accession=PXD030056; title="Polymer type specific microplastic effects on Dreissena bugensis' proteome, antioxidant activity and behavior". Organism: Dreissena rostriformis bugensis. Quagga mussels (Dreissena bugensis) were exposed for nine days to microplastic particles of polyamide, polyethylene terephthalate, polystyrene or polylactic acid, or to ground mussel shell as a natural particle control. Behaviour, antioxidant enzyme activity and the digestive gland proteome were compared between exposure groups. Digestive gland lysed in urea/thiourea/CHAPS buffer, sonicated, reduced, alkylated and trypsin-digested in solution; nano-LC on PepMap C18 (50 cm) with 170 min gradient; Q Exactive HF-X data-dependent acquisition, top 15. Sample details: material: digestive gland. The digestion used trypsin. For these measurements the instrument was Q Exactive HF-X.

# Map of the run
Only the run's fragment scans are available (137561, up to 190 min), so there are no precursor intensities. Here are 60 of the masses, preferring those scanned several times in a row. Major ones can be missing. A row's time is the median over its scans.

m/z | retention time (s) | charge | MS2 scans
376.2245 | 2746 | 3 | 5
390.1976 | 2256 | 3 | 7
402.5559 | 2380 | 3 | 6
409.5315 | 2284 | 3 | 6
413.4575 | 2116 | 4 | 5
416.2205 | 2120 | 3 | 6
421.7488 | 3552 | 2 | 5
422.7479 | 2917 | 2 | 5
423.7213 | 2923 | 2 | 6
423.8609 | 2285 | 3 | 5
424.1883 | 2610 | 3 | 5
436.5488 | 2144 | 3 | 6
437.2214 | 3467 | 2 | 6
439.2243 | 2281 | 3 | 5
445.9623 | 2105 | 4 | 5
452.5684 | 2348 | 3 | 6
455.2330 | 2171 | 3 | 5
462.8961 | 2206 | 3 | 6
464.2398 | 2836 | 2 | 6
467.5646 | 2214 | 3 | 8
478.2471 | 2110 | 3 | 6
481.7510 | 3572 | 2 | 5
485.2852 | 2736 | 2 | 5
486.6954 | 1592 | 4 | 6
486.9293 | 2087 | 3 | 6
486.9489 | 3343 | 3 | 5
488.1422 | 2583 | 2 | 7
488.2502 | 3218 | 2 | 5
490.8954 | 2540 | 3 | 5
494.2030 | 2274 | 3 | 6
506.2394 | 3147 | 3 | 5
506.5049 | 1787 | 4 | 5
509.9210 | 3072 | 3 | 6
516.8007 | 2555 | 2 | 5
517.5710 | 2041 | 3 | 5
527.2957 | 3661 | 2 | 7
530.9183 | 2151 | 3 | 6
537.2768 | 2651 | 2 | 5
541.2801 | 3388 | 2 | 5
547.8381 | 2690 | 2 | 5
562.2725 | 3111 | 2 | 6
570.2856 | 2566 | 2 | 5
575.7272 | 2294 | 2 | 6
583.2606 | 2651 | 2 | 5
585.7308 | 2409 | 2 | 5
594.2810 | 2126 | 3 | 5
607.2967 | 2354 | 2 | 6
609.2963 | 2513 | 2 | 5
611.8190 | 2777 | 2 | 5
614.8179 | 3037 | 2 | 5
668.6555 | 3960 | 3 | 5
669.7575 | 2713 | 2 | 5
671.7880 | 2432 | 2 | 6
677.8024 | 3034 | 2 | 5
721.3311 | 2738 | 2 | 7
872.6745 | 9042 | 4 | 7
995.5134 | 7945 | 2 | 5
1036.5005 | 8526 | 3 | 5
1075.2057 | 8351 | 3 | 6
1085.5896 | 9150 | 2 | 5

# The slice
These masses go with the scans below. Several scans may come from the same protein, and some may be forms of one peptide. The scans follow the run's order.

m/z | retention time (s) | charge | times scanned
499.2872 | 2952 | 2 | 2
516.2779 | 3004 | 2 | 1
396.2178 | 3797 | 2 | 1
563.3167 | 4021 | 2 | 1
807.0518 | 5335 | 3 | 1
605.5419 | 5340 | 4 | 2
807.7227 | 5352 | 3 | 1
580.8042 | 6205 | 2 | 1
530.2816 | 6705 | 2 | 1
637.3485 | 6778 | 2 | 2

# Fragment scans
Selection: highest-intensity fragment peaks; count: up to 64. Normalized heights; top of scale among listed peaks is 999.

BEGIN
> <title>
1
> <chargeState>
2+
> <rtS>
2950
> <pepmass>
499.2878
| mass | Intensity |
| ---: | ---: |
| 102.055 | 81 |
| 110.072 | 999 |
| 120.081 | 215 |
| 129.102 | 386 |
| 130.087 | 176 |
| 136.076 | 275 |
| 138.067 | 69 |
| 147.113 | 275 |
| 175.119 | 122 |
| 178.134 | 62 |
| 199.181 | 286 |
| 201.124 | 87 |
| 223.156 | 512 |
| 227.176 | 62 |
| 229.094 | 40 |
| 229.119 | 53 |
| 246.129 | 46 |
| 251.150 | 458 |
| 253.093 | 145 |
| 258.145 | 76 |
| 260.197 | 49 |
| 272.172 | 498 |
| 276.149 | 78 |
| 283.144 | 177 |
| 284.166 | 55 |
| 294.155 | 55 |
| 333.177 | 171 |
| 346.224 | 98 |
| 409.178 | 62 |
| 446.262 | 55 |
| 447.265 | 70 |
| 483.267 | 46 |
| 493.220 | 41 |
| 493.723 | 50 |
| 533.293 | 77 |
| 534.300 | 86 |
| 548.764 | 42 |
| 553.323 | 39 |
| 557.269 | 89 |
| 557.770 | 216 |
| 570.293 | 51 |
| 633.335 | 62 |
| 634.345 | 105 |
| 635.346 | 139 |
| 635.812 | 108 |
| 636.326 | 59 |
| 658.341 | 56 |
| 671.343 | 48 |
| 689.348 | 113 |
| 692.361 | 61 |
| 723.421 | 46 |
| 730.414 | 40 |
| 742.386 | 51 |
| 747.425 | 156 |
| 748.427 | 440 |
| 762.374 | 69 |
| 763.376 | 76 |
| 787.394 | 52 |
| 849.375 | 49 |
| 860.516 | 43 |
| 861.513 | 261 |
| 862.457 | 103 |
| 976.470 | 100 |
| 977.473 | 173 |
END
Proposed peptides:
1. HLLTSLGEK (0.99)
Protein: Sulfhydryl light chain (DPMN_131755, A0A9D4JBG8, Dreissena polymorpha)
What each peak is: 147.113 -> y1 | 333.177 -> y3 | 446.262 -> y4 | 533.293 -> y5 | 634.345 -> y6 | 747.425 -> y7 | 860.516 -> y8 | 251.150 -> b2 | 129.102 -> y1-H2O | 130.087 -> y1-NH3 | 258.145 -> y2-H2O | 346.224 -> b3-H2O | 534.300 -> b5-H2O | 223.156 -> a2 | 102.055 -> E immonium | 110.072 -> H immonium

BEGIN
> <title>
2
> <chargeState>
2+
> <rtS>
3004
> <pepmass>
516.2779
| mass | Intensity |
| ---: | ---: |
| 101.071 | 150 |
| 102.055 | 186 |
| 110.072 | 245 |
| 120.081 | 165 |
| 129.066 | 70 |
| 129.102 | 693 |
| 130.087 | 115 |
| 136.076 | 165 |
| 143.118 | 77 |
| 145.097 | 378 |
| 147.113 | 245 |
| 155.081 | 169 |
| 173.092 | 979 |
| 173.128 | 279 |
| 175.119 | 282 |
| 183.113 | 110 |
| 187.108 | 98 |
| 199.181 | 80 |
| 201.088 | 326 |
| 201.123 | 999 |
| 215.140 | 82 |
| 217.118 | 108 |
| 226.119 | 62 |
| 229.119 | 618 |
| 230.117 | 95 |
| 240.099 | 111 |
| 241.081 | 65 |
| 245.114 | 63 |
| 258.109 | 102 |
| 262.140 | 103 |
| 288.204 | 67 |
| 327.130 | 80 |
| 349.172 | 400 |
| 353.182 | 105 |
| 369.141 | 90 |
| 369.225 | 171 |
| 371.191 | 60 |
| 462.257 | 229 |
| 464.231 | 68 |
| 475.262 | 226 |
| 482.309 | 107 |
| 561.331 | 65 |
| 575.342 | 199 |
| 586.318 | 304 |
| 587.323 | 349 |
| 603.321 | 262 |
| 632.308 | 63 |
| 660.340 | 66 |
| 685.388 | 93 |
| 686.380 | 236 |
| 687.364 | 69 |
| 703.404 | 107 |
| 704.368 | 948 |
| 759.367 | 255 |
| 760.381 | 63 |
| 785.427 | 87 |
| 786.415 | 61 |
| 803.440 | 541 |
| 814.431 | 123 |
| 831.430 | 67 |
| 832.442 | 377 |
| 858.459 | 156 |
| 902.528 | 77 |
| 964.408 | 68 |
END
Proposed peptides:
1. DLVTQTAQR (0.99)
Protein: Alpha-L-iduronidase (DPMN_067473, A0A9D4BTH8, Dreissena polymorpha)
What each peak is: 175.119 -> y1 | 475.262 -> y4 | 603.321 -> y5 | 704.368 -> y6 | 803.440 -> y7 | 229.119 -> b2 | 785.427 -> y7-H2O | 786.415 -> y7-NH3 | 201.123 -> a2 | 101.071 -> Q immonium

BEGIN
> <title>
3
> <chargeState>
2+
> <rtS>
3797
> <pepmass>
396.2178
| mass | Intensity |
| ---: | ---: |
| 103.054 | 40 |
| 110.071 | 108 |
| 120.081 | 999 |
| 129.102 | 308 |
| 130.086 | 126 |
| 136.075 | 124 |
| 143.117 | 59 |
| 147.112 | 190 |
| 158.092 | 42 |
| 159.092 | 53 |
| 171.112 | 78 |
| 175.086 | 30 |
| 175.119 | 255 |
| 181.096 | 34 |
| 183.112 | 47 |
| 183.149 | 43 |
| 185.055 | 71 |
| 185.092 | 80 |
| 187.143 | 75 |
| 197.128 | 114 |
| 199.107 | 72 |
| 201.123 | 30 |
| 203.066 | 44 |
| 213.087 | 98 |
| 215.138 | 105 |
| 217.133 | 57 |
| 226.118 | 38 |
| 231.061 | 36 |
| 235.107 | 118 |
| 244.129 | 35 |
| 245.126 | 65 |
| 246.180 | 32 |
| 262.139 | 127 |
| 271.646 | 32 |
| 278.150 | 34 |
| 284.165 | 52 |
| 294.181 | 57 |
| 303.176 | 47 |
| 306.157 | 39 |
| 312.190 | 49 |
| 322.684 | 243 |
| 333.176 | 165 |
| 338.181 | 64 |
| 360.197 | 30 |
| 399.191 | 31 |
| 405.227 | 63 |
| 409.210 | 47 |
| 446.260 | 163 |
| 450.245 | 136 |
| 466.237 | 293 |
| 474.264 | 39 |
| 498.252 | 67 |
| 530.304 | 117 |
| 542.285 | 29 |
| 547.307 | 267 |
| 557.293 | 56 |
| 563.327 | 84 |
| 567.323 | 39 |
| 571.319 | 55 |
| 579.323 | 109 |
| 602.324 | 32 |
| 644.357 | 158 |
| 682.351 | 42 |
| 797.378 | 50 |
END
Proposed peptides:
1. FPTLADK (0.99)
Protein: Alpha-L-iduronidase (DPMN_067473, A0A9D4BTH8, Dreissena polymorpha)
What each peak is: 147.112 -> y1 | 262.139 -> y2 | 333.176 -> y3 | 446.260 -> y4 | 547.307 -> y5 | 644.357 -> y6 | 322.684 -> y6^2+ | 245.126 -> b2 | 129.102 -> y1-H2O | 130.086 -> y1-NH3 | 244.129 -> y2-H2O | 217.133 -> a2 | 171.112 -> internal-PT-CO | 181.096 -> internal-PT-H2O | 187.143 -> internal-TL-CO | 197.128 -> internal-TL-H2O | 199.107 -> internal-PT | 215.138 -> internal-TL | 294.181 -> internal-PTL-H2O | 312.190 -> internal-PTL | 498.252 -> internal-PTLAD | 120.081 -> F immonium

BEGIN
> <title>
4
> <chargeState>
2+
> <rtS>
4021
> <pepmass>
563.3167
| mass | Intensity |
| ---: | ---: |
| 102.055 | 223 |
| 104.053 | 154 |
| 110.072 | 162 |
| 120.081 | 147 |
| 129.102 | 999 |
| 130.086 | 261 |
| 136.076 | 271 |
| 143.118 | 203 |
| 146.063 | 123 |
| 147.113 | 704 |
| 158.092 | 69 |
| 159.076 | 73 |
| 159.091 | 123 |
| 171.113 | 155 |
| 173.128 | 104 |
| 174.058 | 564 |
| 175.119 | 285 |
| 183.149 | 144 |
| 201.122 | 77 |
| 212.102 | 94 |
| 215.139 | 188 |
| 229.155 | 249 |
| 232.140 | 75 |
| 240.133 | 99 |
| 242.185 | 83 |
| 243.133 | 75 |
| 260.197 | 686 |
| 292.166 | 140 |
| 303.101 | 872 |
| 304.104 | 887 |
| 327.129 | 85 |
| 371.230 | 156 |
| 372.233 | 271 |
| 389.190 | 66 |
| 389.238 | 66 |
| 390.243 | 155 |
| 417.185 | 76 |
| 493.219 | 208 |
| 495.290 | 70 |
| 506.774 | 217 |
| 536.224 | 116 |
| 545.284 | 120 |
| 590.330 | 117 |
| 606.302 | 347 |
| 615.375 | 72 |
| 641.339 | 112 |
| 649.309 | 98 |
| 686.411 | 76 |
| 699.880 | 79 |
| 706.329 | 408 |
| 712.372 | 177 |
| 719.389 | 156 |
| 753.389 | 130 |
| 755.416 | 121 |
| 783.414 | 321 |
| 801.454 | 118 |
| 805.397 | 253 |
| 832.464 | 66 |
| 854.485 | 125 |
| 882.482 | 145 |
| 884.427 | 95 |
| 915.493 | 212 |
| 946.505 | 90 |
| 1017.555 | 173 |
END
Proposed peptides:
1. LPNDAALNAVK (0.99)
Protein: Uncharacterized protein (DPMN_025466, A0A9D4RBV8, Dreissena polymorpha)
What each peak is: 147.113 -> y1 | 615.375 -> y6 | 686.411 -> y7 | 801.454 -> y8 | 915.493 -> y9 | 506.774 -> y10^2+ | 129.102 -> y1-H2O | 130.086 -> y1-NH3 | 229.155 -> y2-NH3 | 183.149 -> a2

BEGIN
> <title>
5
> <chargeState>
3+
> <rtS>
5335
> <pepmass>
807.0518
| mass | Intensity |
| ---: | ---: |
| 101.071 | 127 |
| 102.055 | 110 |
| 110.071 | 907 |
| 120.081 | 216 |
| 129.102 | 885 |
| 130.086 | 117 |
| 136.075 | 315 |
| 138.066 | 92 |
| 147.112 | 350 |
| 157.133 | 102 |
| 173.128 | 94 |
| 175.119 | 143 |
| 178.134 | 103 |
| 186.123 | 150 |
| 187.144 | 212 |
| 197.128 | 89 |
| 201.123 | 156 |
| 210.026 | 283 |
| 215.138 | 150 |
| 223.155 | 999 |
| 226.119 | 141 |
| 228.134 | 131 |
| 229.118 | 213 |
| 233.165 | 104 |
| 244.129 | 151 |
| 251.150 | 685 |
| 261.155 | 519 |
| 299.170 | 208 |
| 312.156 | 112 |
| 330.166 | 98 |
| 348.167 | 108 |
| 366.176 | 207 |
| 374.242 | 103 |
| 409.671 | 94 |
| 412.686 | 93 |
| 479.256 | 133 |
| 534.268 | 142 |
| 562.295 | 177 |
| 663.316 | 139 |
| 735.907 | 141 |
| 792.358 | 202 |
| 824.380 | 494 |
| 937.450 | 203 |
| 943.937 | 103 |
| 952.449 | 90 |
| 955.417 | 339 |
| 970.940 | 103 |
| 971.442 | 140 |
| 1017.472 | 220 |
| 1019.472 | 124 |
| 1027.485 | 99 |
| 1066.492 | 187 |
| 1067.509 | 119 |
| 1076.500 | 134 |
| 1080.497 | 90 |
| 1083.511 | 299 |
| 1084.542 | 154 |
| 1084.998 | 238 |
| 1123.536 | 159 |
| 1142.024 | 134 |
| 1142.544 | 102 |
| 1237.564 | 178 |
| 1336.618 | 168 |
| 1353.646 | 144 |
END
Proposed peptides:
1. HIDLTEDLEGNVKYEEC[+57.0215]INK (0.99)
Protein: Sulfhydryl light chain (DPMN_131755, A0A9D4JBG8, Dreissena polymorpha)
What each peak is: 147.112 -> y1 | 261.155 -> y2 | 374.242 -> y3 | 534.268 -> y4 | 663.316 -> y5 | 792.358 -> y6 | 955.417 -> y7 | 1083.511 -> y8 | 1353.646 -> y11 | 970.940 -> y16^2+ | 1027.485 -> y17^2+ | 1084.998 -> y18^2+ | 251.150 -> b2 | 366.176 -> b3 | 479.256 -> b4 | 824.380 -> b7 | 412.686 -> b7^2+ | 937.450 -> b8 | 1066.492 -> b9 | 1123.536 -> b10 | 1237.564 -> b11 | 1336.618 -> b12 | 129.102 -> y1-H2O | 130.086 -> y1-NH3 | 244.129 -> y2-NH3 | 1076.500 -> y18-NH3^2+ | 348.167 -> b3-H2O | 562.295 -> b5-H2O | 223.155 -> a2 | 187.144 -> internal-LT-CO | 197.128 -> internal-LT-H2O | 201.123 -> internal-ID-CO | 215.138 -> internal-LT | 228.134 -> internal-IN | 229.118 -> internal-ID | 312.156 -> internal-DLT-H2O | 330.166 -> internal-DLT | 102.055 -> E immonium | 110.071 -> H immonium | 136.075 -> Y immonium | 971.442 -> y16^2+ isotope

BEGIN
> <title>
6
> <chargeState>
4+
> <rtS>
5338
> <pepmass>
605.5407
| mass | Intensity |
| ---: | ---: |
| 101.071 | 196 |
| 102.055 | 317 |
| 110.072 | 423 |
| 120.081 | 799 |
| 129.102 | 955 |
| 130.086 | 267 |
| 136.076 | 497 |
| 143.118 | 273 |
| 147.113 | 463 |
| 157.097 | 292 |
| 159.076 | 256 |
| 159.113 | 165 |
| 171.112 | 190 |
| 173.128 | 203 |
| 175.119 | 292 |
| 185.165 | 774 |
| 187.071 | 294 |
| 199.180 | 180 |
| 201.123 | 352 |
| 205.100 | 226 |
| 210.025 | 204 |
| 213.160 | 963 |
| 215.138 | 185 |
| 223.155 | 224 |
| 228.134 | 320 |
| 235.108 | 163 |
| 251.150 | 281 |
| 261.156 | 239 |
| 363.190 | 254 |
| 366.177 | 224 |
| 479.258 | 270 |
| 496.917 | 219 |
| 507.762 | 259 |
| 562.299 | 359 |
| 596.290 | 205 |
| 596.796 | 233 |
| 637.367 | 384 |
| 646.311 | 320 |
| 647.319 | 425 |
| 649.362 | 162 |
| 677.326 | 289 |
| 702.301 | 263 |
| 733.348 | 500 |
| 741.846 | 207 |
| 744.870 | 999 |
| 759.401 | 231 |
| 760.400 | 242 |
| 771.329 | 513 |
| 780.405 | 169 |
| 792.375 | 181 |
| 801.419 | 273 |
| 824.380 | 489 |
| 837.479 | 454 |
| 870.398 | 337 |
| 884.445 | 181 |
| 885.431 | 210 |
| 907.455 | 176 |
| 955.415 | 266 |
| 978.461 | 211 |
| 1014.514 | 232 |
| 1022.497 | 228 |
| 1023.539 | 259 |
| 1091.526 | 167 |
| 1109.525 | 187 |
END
The same neutral mass as scan 5, at another charge and at about the same time. Recurring here: that scan's b2, b3, b4, b7, y1, y2 and y7.
Proposed peptides:
1. HIDLTEDLEGNVKYEEC[+57.0215]INK (0.90)
Protein: Sulfhydryl light chain (DPMN_131755, A0A9D4JBG8, Dreissena polymorpha)
What each peak is: 147.113 -> y1 | 261.156 -> y2 | 955.415 -> y7 | 677.326 -> y11^2+ | 741.846 -> y12^2+ | 251.150 -> b2 | 366.177 -> b3 | 479.258 -> b4 | 824.380 -> b7 | 129.102 -> y1-H2O | 130.086 -> y1-NH3 | 562.299 -> b5-H2O | 870.398 -> b15-NH3^2+ | 223.155 -> a2 | 102.055 -> E immonium | 110.072 -> H immonium | 136.076 -> Y immonium

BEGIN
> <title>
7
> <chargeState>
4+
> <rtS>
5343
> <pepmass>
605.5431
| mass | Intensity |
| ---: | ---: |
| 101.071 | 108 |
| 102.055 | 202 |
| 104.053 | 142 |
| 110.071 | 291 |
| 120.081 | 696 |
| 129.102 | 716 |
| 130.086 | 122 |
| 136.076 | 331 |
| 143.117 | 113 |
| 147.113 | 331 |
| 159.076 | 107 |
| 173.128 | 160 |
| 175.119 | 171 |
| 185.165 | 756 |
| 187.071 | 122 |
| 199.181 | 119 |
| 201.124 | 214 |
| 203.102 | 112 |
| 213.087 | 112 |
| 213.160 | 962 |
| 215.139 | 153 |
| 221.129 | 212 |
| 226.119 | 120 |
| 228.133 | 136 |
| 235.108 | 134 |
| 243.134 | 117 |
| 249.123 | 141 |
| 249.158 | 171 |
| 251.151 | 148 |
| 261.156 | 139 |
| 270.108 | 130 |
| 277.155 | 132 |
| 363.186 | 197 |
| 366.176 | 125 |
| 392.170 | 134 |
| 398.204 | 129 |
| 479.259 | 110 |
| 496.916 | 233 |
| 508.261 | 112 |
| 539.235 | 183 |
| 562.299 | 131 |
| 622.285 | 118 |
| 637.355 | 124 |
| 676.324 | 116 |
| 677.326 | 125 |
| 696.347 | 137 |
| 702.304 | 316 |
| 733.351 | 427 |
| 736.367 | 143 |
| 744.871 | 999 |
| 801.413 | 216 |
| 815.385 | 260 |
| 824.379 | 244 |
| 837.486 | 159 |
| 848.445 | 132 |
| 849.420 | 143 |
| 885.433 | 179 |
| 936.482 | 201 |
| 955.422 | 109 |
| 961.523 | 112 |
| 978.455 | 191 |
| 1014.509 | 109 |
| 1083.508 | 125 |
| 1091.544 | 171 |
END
The same precursor as scan 6 and at about the same time. Shared peaks include scan 6's b2, b3, b4, b7, y1, y2, y7 and y11^2+.
Proposed peptides:
1. HIDLTEDLEGNVKYEEC[+57.0215]INK (0.90)
Protein: Sulfhydryl light chain (DPMN_131755, A0A9D4JBG8, Dreissena polymorpha)
What each peak is: 147.113 -> y1 | 261.156 -> y2 | 955.422 -> y7 | 1083.508 -> y8 | 677.326 -> y11^2+ | 251.151 -> b2 | 366.176 -> b3 | 479.259 -> b4 | 824.379 -> b7 | 129.102 -> y1-H2O | 130.086 -> y1-NH3 | 562.299 -> b5-H2O | 102.055 -> E immonium | 110.071 -> H immonium | 136.076 -> Y immonium

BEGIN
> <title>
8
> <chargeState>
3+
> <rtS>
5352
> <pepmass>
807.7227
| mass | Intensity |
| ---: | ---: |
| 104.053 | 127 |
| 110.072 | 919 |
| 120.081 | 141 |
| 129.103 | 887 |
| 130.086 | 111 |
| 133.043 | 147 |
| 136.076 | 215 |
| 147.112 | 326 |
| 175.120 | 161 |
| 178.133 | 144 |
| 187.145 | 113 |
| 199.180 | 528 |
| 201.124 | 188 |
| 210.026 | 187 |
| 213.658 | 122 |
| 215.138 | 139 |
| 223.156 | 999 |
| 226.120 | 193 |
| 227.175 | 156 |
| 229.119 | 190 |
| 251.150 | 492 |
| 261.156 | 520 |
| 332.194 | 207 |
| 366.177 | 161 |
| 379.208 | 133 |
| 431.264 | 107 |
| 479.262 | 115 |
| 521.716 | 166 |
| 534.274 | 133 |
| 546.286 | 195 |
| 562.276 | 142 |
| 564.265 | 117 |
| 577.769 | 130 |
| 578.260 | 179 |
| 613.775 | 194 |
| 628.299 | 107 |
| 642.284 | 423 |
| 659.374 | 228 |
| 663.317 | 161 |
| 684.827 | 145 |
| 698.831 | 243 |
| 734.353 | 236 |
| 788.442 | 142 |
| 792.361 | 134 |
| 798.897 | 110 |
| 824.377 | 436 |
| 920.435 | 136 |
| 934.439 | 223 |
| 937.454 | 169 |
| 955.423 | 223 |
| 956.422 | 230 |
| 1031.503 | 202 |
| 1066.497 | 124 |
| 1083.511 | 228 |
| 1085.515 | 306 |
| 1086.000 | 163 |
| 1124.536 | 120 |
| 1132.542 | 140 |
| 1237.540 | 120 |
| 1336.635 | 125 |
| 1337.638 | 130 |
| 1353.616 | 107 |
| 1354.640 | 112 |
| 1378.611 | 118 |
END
Proposed peptides:
1. HIDLTEDLEGNVKYEEC[+57.0215]INK isolated at M+2 (0.90)
2. HIDLTEDLEGN[+0.9840]VKYEEC[+57.0215]INK isolated at M+1 (0.05)
A deamidated peptide is hard to tell from a heavier isotope of the unmodified one.
Protein: Sulfhydryl light chain (DPMN_131755, A0A9D4JBG8, Dreissena polymorpha)
What each peak is for the leading candidate: 147.112 -> y1 | 261.156 -> y2 | 534.274 -> y4 | 663.317 -> y5 | 792.361 -> y6 | 955.423 -> y7 | 1083.511 -> y8 | 920.435 -> y15^2+ | 251.150 -> b2 | 366.177 -> b3 | 479.262 -> b4 | 824.377 -> b7 | 937.454 -> b8 | 1066.497 -> b9 | 562.276 -> b10^2+ | 1336.635 -> b12 | 129.103 -> y1-H2O | 130.086 -> y1-NH3 | 1132.542 -> y19-H2O^2+ | 934.439 -> b16-H2O^2+ | 223.156 -> a2 | 187.145 -> internal-LT-CO | 201.124 -> internal-ID-CO | 215.138 -> internal-LT | 229.119 -> internal-ID | 110.072 -> H immonium | 133.043 -> C(cam) immonium | 136.076 -> Y immonium | 956.422 -> y7 isotope | 1337.638 -> b12 isotope

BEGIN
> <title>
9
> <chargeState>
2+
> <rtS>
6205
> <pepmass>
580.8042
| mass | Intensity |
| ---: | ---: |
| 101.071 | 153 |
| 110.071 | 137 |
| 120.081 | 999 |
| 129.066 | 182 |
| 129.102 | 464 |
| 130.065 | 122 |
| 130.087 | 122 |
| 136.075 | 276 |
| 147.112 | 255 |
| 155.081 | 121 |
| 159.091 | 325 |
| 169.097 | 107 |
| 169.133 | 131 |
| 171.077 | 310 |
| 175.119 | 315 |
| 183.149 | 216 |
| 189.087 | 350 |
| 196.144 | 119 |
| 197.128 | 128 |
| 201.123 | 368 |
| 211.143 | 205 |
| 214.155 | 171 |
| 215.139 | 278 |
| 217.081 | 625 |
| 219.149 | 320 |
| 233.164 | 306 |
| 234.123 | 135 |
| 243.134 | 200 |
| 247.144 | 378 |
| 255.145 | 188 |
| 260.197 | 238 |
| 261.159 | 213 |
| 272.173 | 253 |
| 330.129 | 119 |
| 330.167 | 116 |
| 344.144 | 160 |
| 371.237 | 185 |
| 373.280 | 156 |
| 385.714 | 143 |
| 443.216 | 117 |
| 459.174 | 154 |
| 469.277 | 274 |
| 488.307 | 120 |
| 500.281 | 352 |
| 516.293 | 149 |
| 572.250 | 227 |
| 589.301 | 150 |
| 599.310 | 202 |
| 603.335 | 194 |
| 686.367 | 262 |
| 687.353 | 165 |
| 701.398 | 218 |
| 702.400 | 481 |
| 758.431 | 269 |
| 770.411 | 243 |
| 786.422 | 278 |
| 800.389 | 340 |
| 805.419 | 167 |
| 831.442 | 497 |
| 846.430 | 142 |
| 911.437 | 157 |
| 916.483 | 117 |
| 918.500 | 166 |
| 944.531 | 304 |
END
Proposed peptides:
1. TDLEVDDILK (0.99)
Protein: Sulfhydryl light chain (DPMN_131755, A0A9D4JBG8, Dreissena polymorpha)
What each peak is: 147.112 -> y1 | 260.197 -> y2 | 373.280 -> y3 | 488.307 -> y4 | 603.335 -> y5 | 702.400 -> y6 | 831.442 -> y7 | 944.531 -> y8 | 217.081 -> b2 | 330.167 -> b3 | 129.102 -> y1-H2O | 130.087 -> y1-NH3 | 189.087 -> a2 | 330.129 -> internal-VDD | 344.144 -> internal-EVD | 443.216 -> internal-VDDI | 459.174 -> internal-EVDD

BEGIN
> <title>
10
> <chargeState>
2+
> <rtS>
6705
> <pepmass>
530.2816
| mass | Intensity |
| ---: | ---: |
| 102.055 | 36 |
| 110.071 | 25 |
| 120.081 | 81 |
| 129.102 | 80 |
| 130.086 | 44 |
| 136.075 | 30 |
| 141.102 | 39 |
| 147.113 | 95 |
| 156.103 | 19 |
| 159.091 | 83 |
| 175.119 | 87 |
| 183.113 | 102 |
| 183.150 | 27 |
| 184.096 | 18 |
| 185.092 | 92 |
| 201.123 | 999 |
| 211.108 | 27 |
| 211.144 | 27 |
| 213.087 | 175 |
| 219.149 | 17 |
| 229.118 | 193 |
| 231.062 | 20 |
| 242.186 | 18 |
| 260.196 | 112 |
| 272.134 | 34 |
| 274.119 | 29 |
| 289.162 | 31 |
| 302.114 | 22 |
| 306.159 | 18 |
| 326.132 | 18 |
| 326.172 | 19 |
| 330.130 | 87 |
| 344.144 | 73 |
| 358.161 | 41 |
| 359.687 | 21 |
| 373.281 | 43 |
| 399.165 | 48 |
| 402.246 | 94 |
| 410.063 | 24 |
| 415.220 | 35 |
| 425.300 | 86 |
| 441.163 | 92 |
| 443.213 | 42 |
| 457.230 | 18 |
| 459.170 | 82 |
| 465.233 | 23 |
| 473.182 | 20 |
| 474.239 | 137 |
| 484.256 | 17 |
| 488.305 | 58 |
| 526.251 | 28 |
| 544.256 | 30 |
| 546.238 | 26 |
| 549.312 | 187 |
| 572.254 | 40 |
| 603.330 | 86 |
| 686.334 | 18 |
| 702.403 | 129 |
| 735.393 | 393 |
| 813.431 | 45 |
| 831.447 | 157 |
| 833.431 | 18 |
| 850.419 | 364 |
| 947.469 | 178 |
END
Compared with scan 9, this peptide measures about 101.05 Da lighter. Shared peaks include that scan's y1, y2, y3, y4, y5, y6 and y7. Moved by the same mass: that scan's b3 to 229.118 (b2 here).
Proposed peptides:
1. DLEVDDILK (0.99)
Protein: Sulfhydryl light chain (DPMN_131755, A0A9D4JBG8, Dreissena polymorpha)
What each peak is: 147.113 -> y1 | 260.196 -> y2 | 373.281 -> y3 | 488.305 -> y4 | 603.330 -> y5 | 702.403 -> y6 | 831.447 -> y7 | 229.118 -> b2 | 358.161 -> b3 | 457.230 -> b4 | 572.254 -> b5 | 129.102 -> y1-H2O | 130.086 -> y1-NH3 | 242.186 -> y2-H2O | 813.431 -> y7-H2O | 211.108 -> b2-H2O | 201.123 -> a2 | 326.132 -> internal-EVD-H2O | 330.130 -> internal-VDD | 344.144 -> internal-EVD | 443.213 -> internal-VDDI | 459.170 -> internal-EVDD | 102.055 -> E immonium

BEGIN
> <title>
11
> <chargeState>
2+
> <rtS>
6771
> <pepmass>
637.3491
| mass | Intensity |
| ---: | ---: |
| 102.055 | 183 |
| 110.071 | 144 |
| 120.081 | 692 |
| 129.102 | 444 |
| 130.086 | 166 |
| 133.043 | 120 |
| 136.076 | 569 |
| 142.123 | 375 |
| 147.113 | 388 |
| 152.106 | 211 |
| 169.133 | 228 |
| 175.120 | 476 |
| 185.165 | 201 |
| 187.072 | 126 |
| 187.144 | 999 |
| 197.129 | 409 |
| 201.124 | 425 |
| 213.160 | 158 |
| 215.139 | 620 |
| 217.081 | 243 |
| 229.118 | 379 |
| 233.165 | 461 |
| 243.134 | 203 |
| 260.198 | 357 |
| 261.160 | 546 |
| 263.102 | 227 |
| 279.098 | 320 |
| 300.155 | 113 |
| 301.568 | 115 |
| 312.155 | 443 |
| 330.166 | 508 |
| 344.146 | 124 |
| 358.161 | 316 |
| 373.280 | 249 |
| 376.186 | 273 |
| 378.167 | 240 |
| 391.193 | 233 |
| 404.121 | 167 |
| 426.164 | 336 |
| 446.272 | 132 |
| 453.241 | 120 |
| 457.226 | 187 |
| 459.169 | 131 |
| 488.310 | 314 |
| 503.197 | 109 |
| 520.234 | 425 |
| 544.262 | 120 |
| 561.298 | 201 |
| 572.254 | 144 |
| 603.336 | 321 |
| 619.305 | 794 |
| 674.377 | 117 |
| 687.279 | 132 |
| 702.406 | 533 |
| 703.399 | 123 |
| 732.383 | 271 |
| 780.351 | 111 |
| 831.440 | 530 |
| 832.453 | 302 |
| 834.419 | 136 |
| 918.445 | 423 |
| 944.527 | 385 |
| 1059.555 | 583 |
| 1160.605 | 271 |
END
Against scan 9, the neutral mass is about 113.09 Da heavier. Shared peaks include that scan's y1, y2, y3, y4, y5, y6, y7 and y8. Moved by the same mass: scan 9's b2 to 330.166 (b3 here).
Proposed peptides:
1. LTDLEVDDILK (0.99)
Protein: Sulfhydryl light chain (DPMN_131755, A0A9D4JBG8, Dreissena polymorpha)
What each peak is: 147.113 -> y1 | 260.198 -> y2 | 373.280 -> y3 | 488.310 -> y4 | 603.336 -> y5 | 702.406 -> y6 | 831.440 -> y7 | 944.527 -> y8 | 1059.555 -> y9 | 1160.605 -> y10 | 215.139 -> b2 | 330.166 -> b3 | 129.102 -> y1-H2O | 130.086 -> y1-NH3 | 197.129 -> b2-H2O | 312.155 -> b3-H2O | 187.144 -> a2 | 344.146 -> internal-EVD | 358.161 -> internal-DLE | 457.226 -> internal-DLEV | 459.169 -> internal-EVDD | 102.055 -> E immonium

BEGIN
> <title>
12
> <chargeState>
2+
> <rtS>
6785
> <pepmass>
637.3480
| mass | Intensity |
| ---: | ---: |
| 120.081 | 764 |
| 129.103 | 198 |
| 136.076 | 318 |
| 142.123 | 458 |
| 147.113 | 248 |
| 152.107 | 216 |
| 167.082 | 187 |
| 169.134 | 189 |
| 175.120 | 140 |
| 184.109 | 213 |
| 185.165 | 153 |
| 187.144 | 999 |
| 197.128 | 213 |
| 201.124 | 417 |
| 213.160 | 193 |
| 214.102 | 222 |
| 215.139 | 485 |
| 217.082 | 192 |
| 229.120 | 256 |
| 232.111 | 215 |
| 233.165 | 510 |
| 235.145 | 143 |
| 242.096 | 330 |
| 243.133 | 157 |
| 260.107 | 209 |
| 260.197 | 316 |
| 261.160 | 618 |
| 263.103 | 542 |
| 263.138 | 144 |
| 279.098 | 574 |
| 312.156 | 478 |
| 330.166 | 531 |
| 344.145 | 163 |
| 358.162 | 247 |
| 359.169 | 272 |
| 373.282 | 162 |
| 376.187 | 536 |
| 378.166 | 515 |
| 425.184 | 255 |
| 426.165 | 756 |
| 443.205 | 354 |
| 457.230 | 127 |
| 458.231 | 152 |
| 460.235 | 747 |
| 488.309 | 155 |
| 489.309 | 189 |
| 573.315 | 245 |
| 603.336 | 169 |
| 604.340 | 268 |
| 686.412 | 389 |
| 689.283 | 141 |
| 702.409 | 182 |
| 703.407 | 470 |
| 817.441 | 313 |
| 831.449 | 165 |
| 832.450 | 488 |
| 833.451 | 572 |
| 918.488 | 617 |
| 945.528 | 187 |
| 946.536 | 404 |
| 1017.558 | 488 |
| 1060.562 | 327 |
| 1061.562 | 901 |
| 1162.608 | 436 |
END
The same precursor as scan 11 and at about the same time. The peaks in common include that scan's b3, y1, y2, y3, y4, y5, y6 and y7.
Proposed peptides:
1. LTDLEVDDILK (0.99)
Protein: Sulfhydryl light chain (DPMN_131755, A0A9D4JBG8, Dreissena polymorpha)
What each peak is: 147.113 -> y1 | 260.197 -> y2 | 373.282 -> y3 | 488.309 -> y4 | 603.336 -> y5 | 702.409 -> y6 | 831.449 -> y7 | 215.139 -> b2 | 330.166 -> b3 | 129.103 -> y1-H2O | 197.128 -> b2-H2O | 312.156 -> b3-H2O | 187.144 -> a2

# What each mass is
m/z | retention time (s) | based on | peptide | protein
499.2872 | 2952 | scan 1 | HLLTSLGEK | Sulfhydryl light chain (A0A9D4JBG8)
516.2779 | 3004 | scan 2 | DLVTQTAQR | Alpha-L-iduronidase (A0A9D4BTH8)
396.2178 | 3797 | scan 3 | FPTLADK | Alpha-L-iduronidase (A0A9D4BTH8)
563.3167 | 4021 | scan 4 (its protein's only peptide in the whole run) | LPNDAALNAVK | Uncharacterized protein (A0A9D4RBV8) (rests on one peptide)
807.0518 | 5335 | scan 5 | HIDLTEDLEGNVKYEEC[+57.0215]INK | Sulfhydryl light chain (A0A9D4JBG8)
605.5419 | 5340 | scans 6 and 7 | HIDLTEDLEGNVKYEEC[+57.0215]INK | Sulfhydryl light chain (A0A9D4JBG8)
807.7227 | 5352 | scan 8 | HIDLTEDLEGNVKYEEC[+57.0215]INK isolated at M+2 | Sulfhydryl light chain (A0A9D4JBG8)
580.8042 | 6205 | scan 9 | TDLEVDDILK | Sulfhydryl light chain (A0A9D4JBG8)
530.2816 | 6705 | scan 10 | DLEVDDILK | Sulfhydryl light chain (A0A9D4JBG8)
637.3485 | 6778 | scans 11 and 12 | LTDLEVDDILK | Sulfhydryl light chain (A0A9D4JBG8)

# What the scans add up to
- Scans 1, 5, 6, 7, 8, 9, 10, 11 and 12: 5 peptides of Sulfhydryl light chain (DPMN_131755, A0A9D4JBG8, Dreissena polymorpha). These scans cover residues 110-149 of its 155 residues.
- Scans 2 and 3: 2 peptides of Alpha-L-iduronidase (DPMN_067473, A0A9D4BTH8, Dreissena polymorpha). These scans cover residues 146-154 and 276-282 of its 658 residues.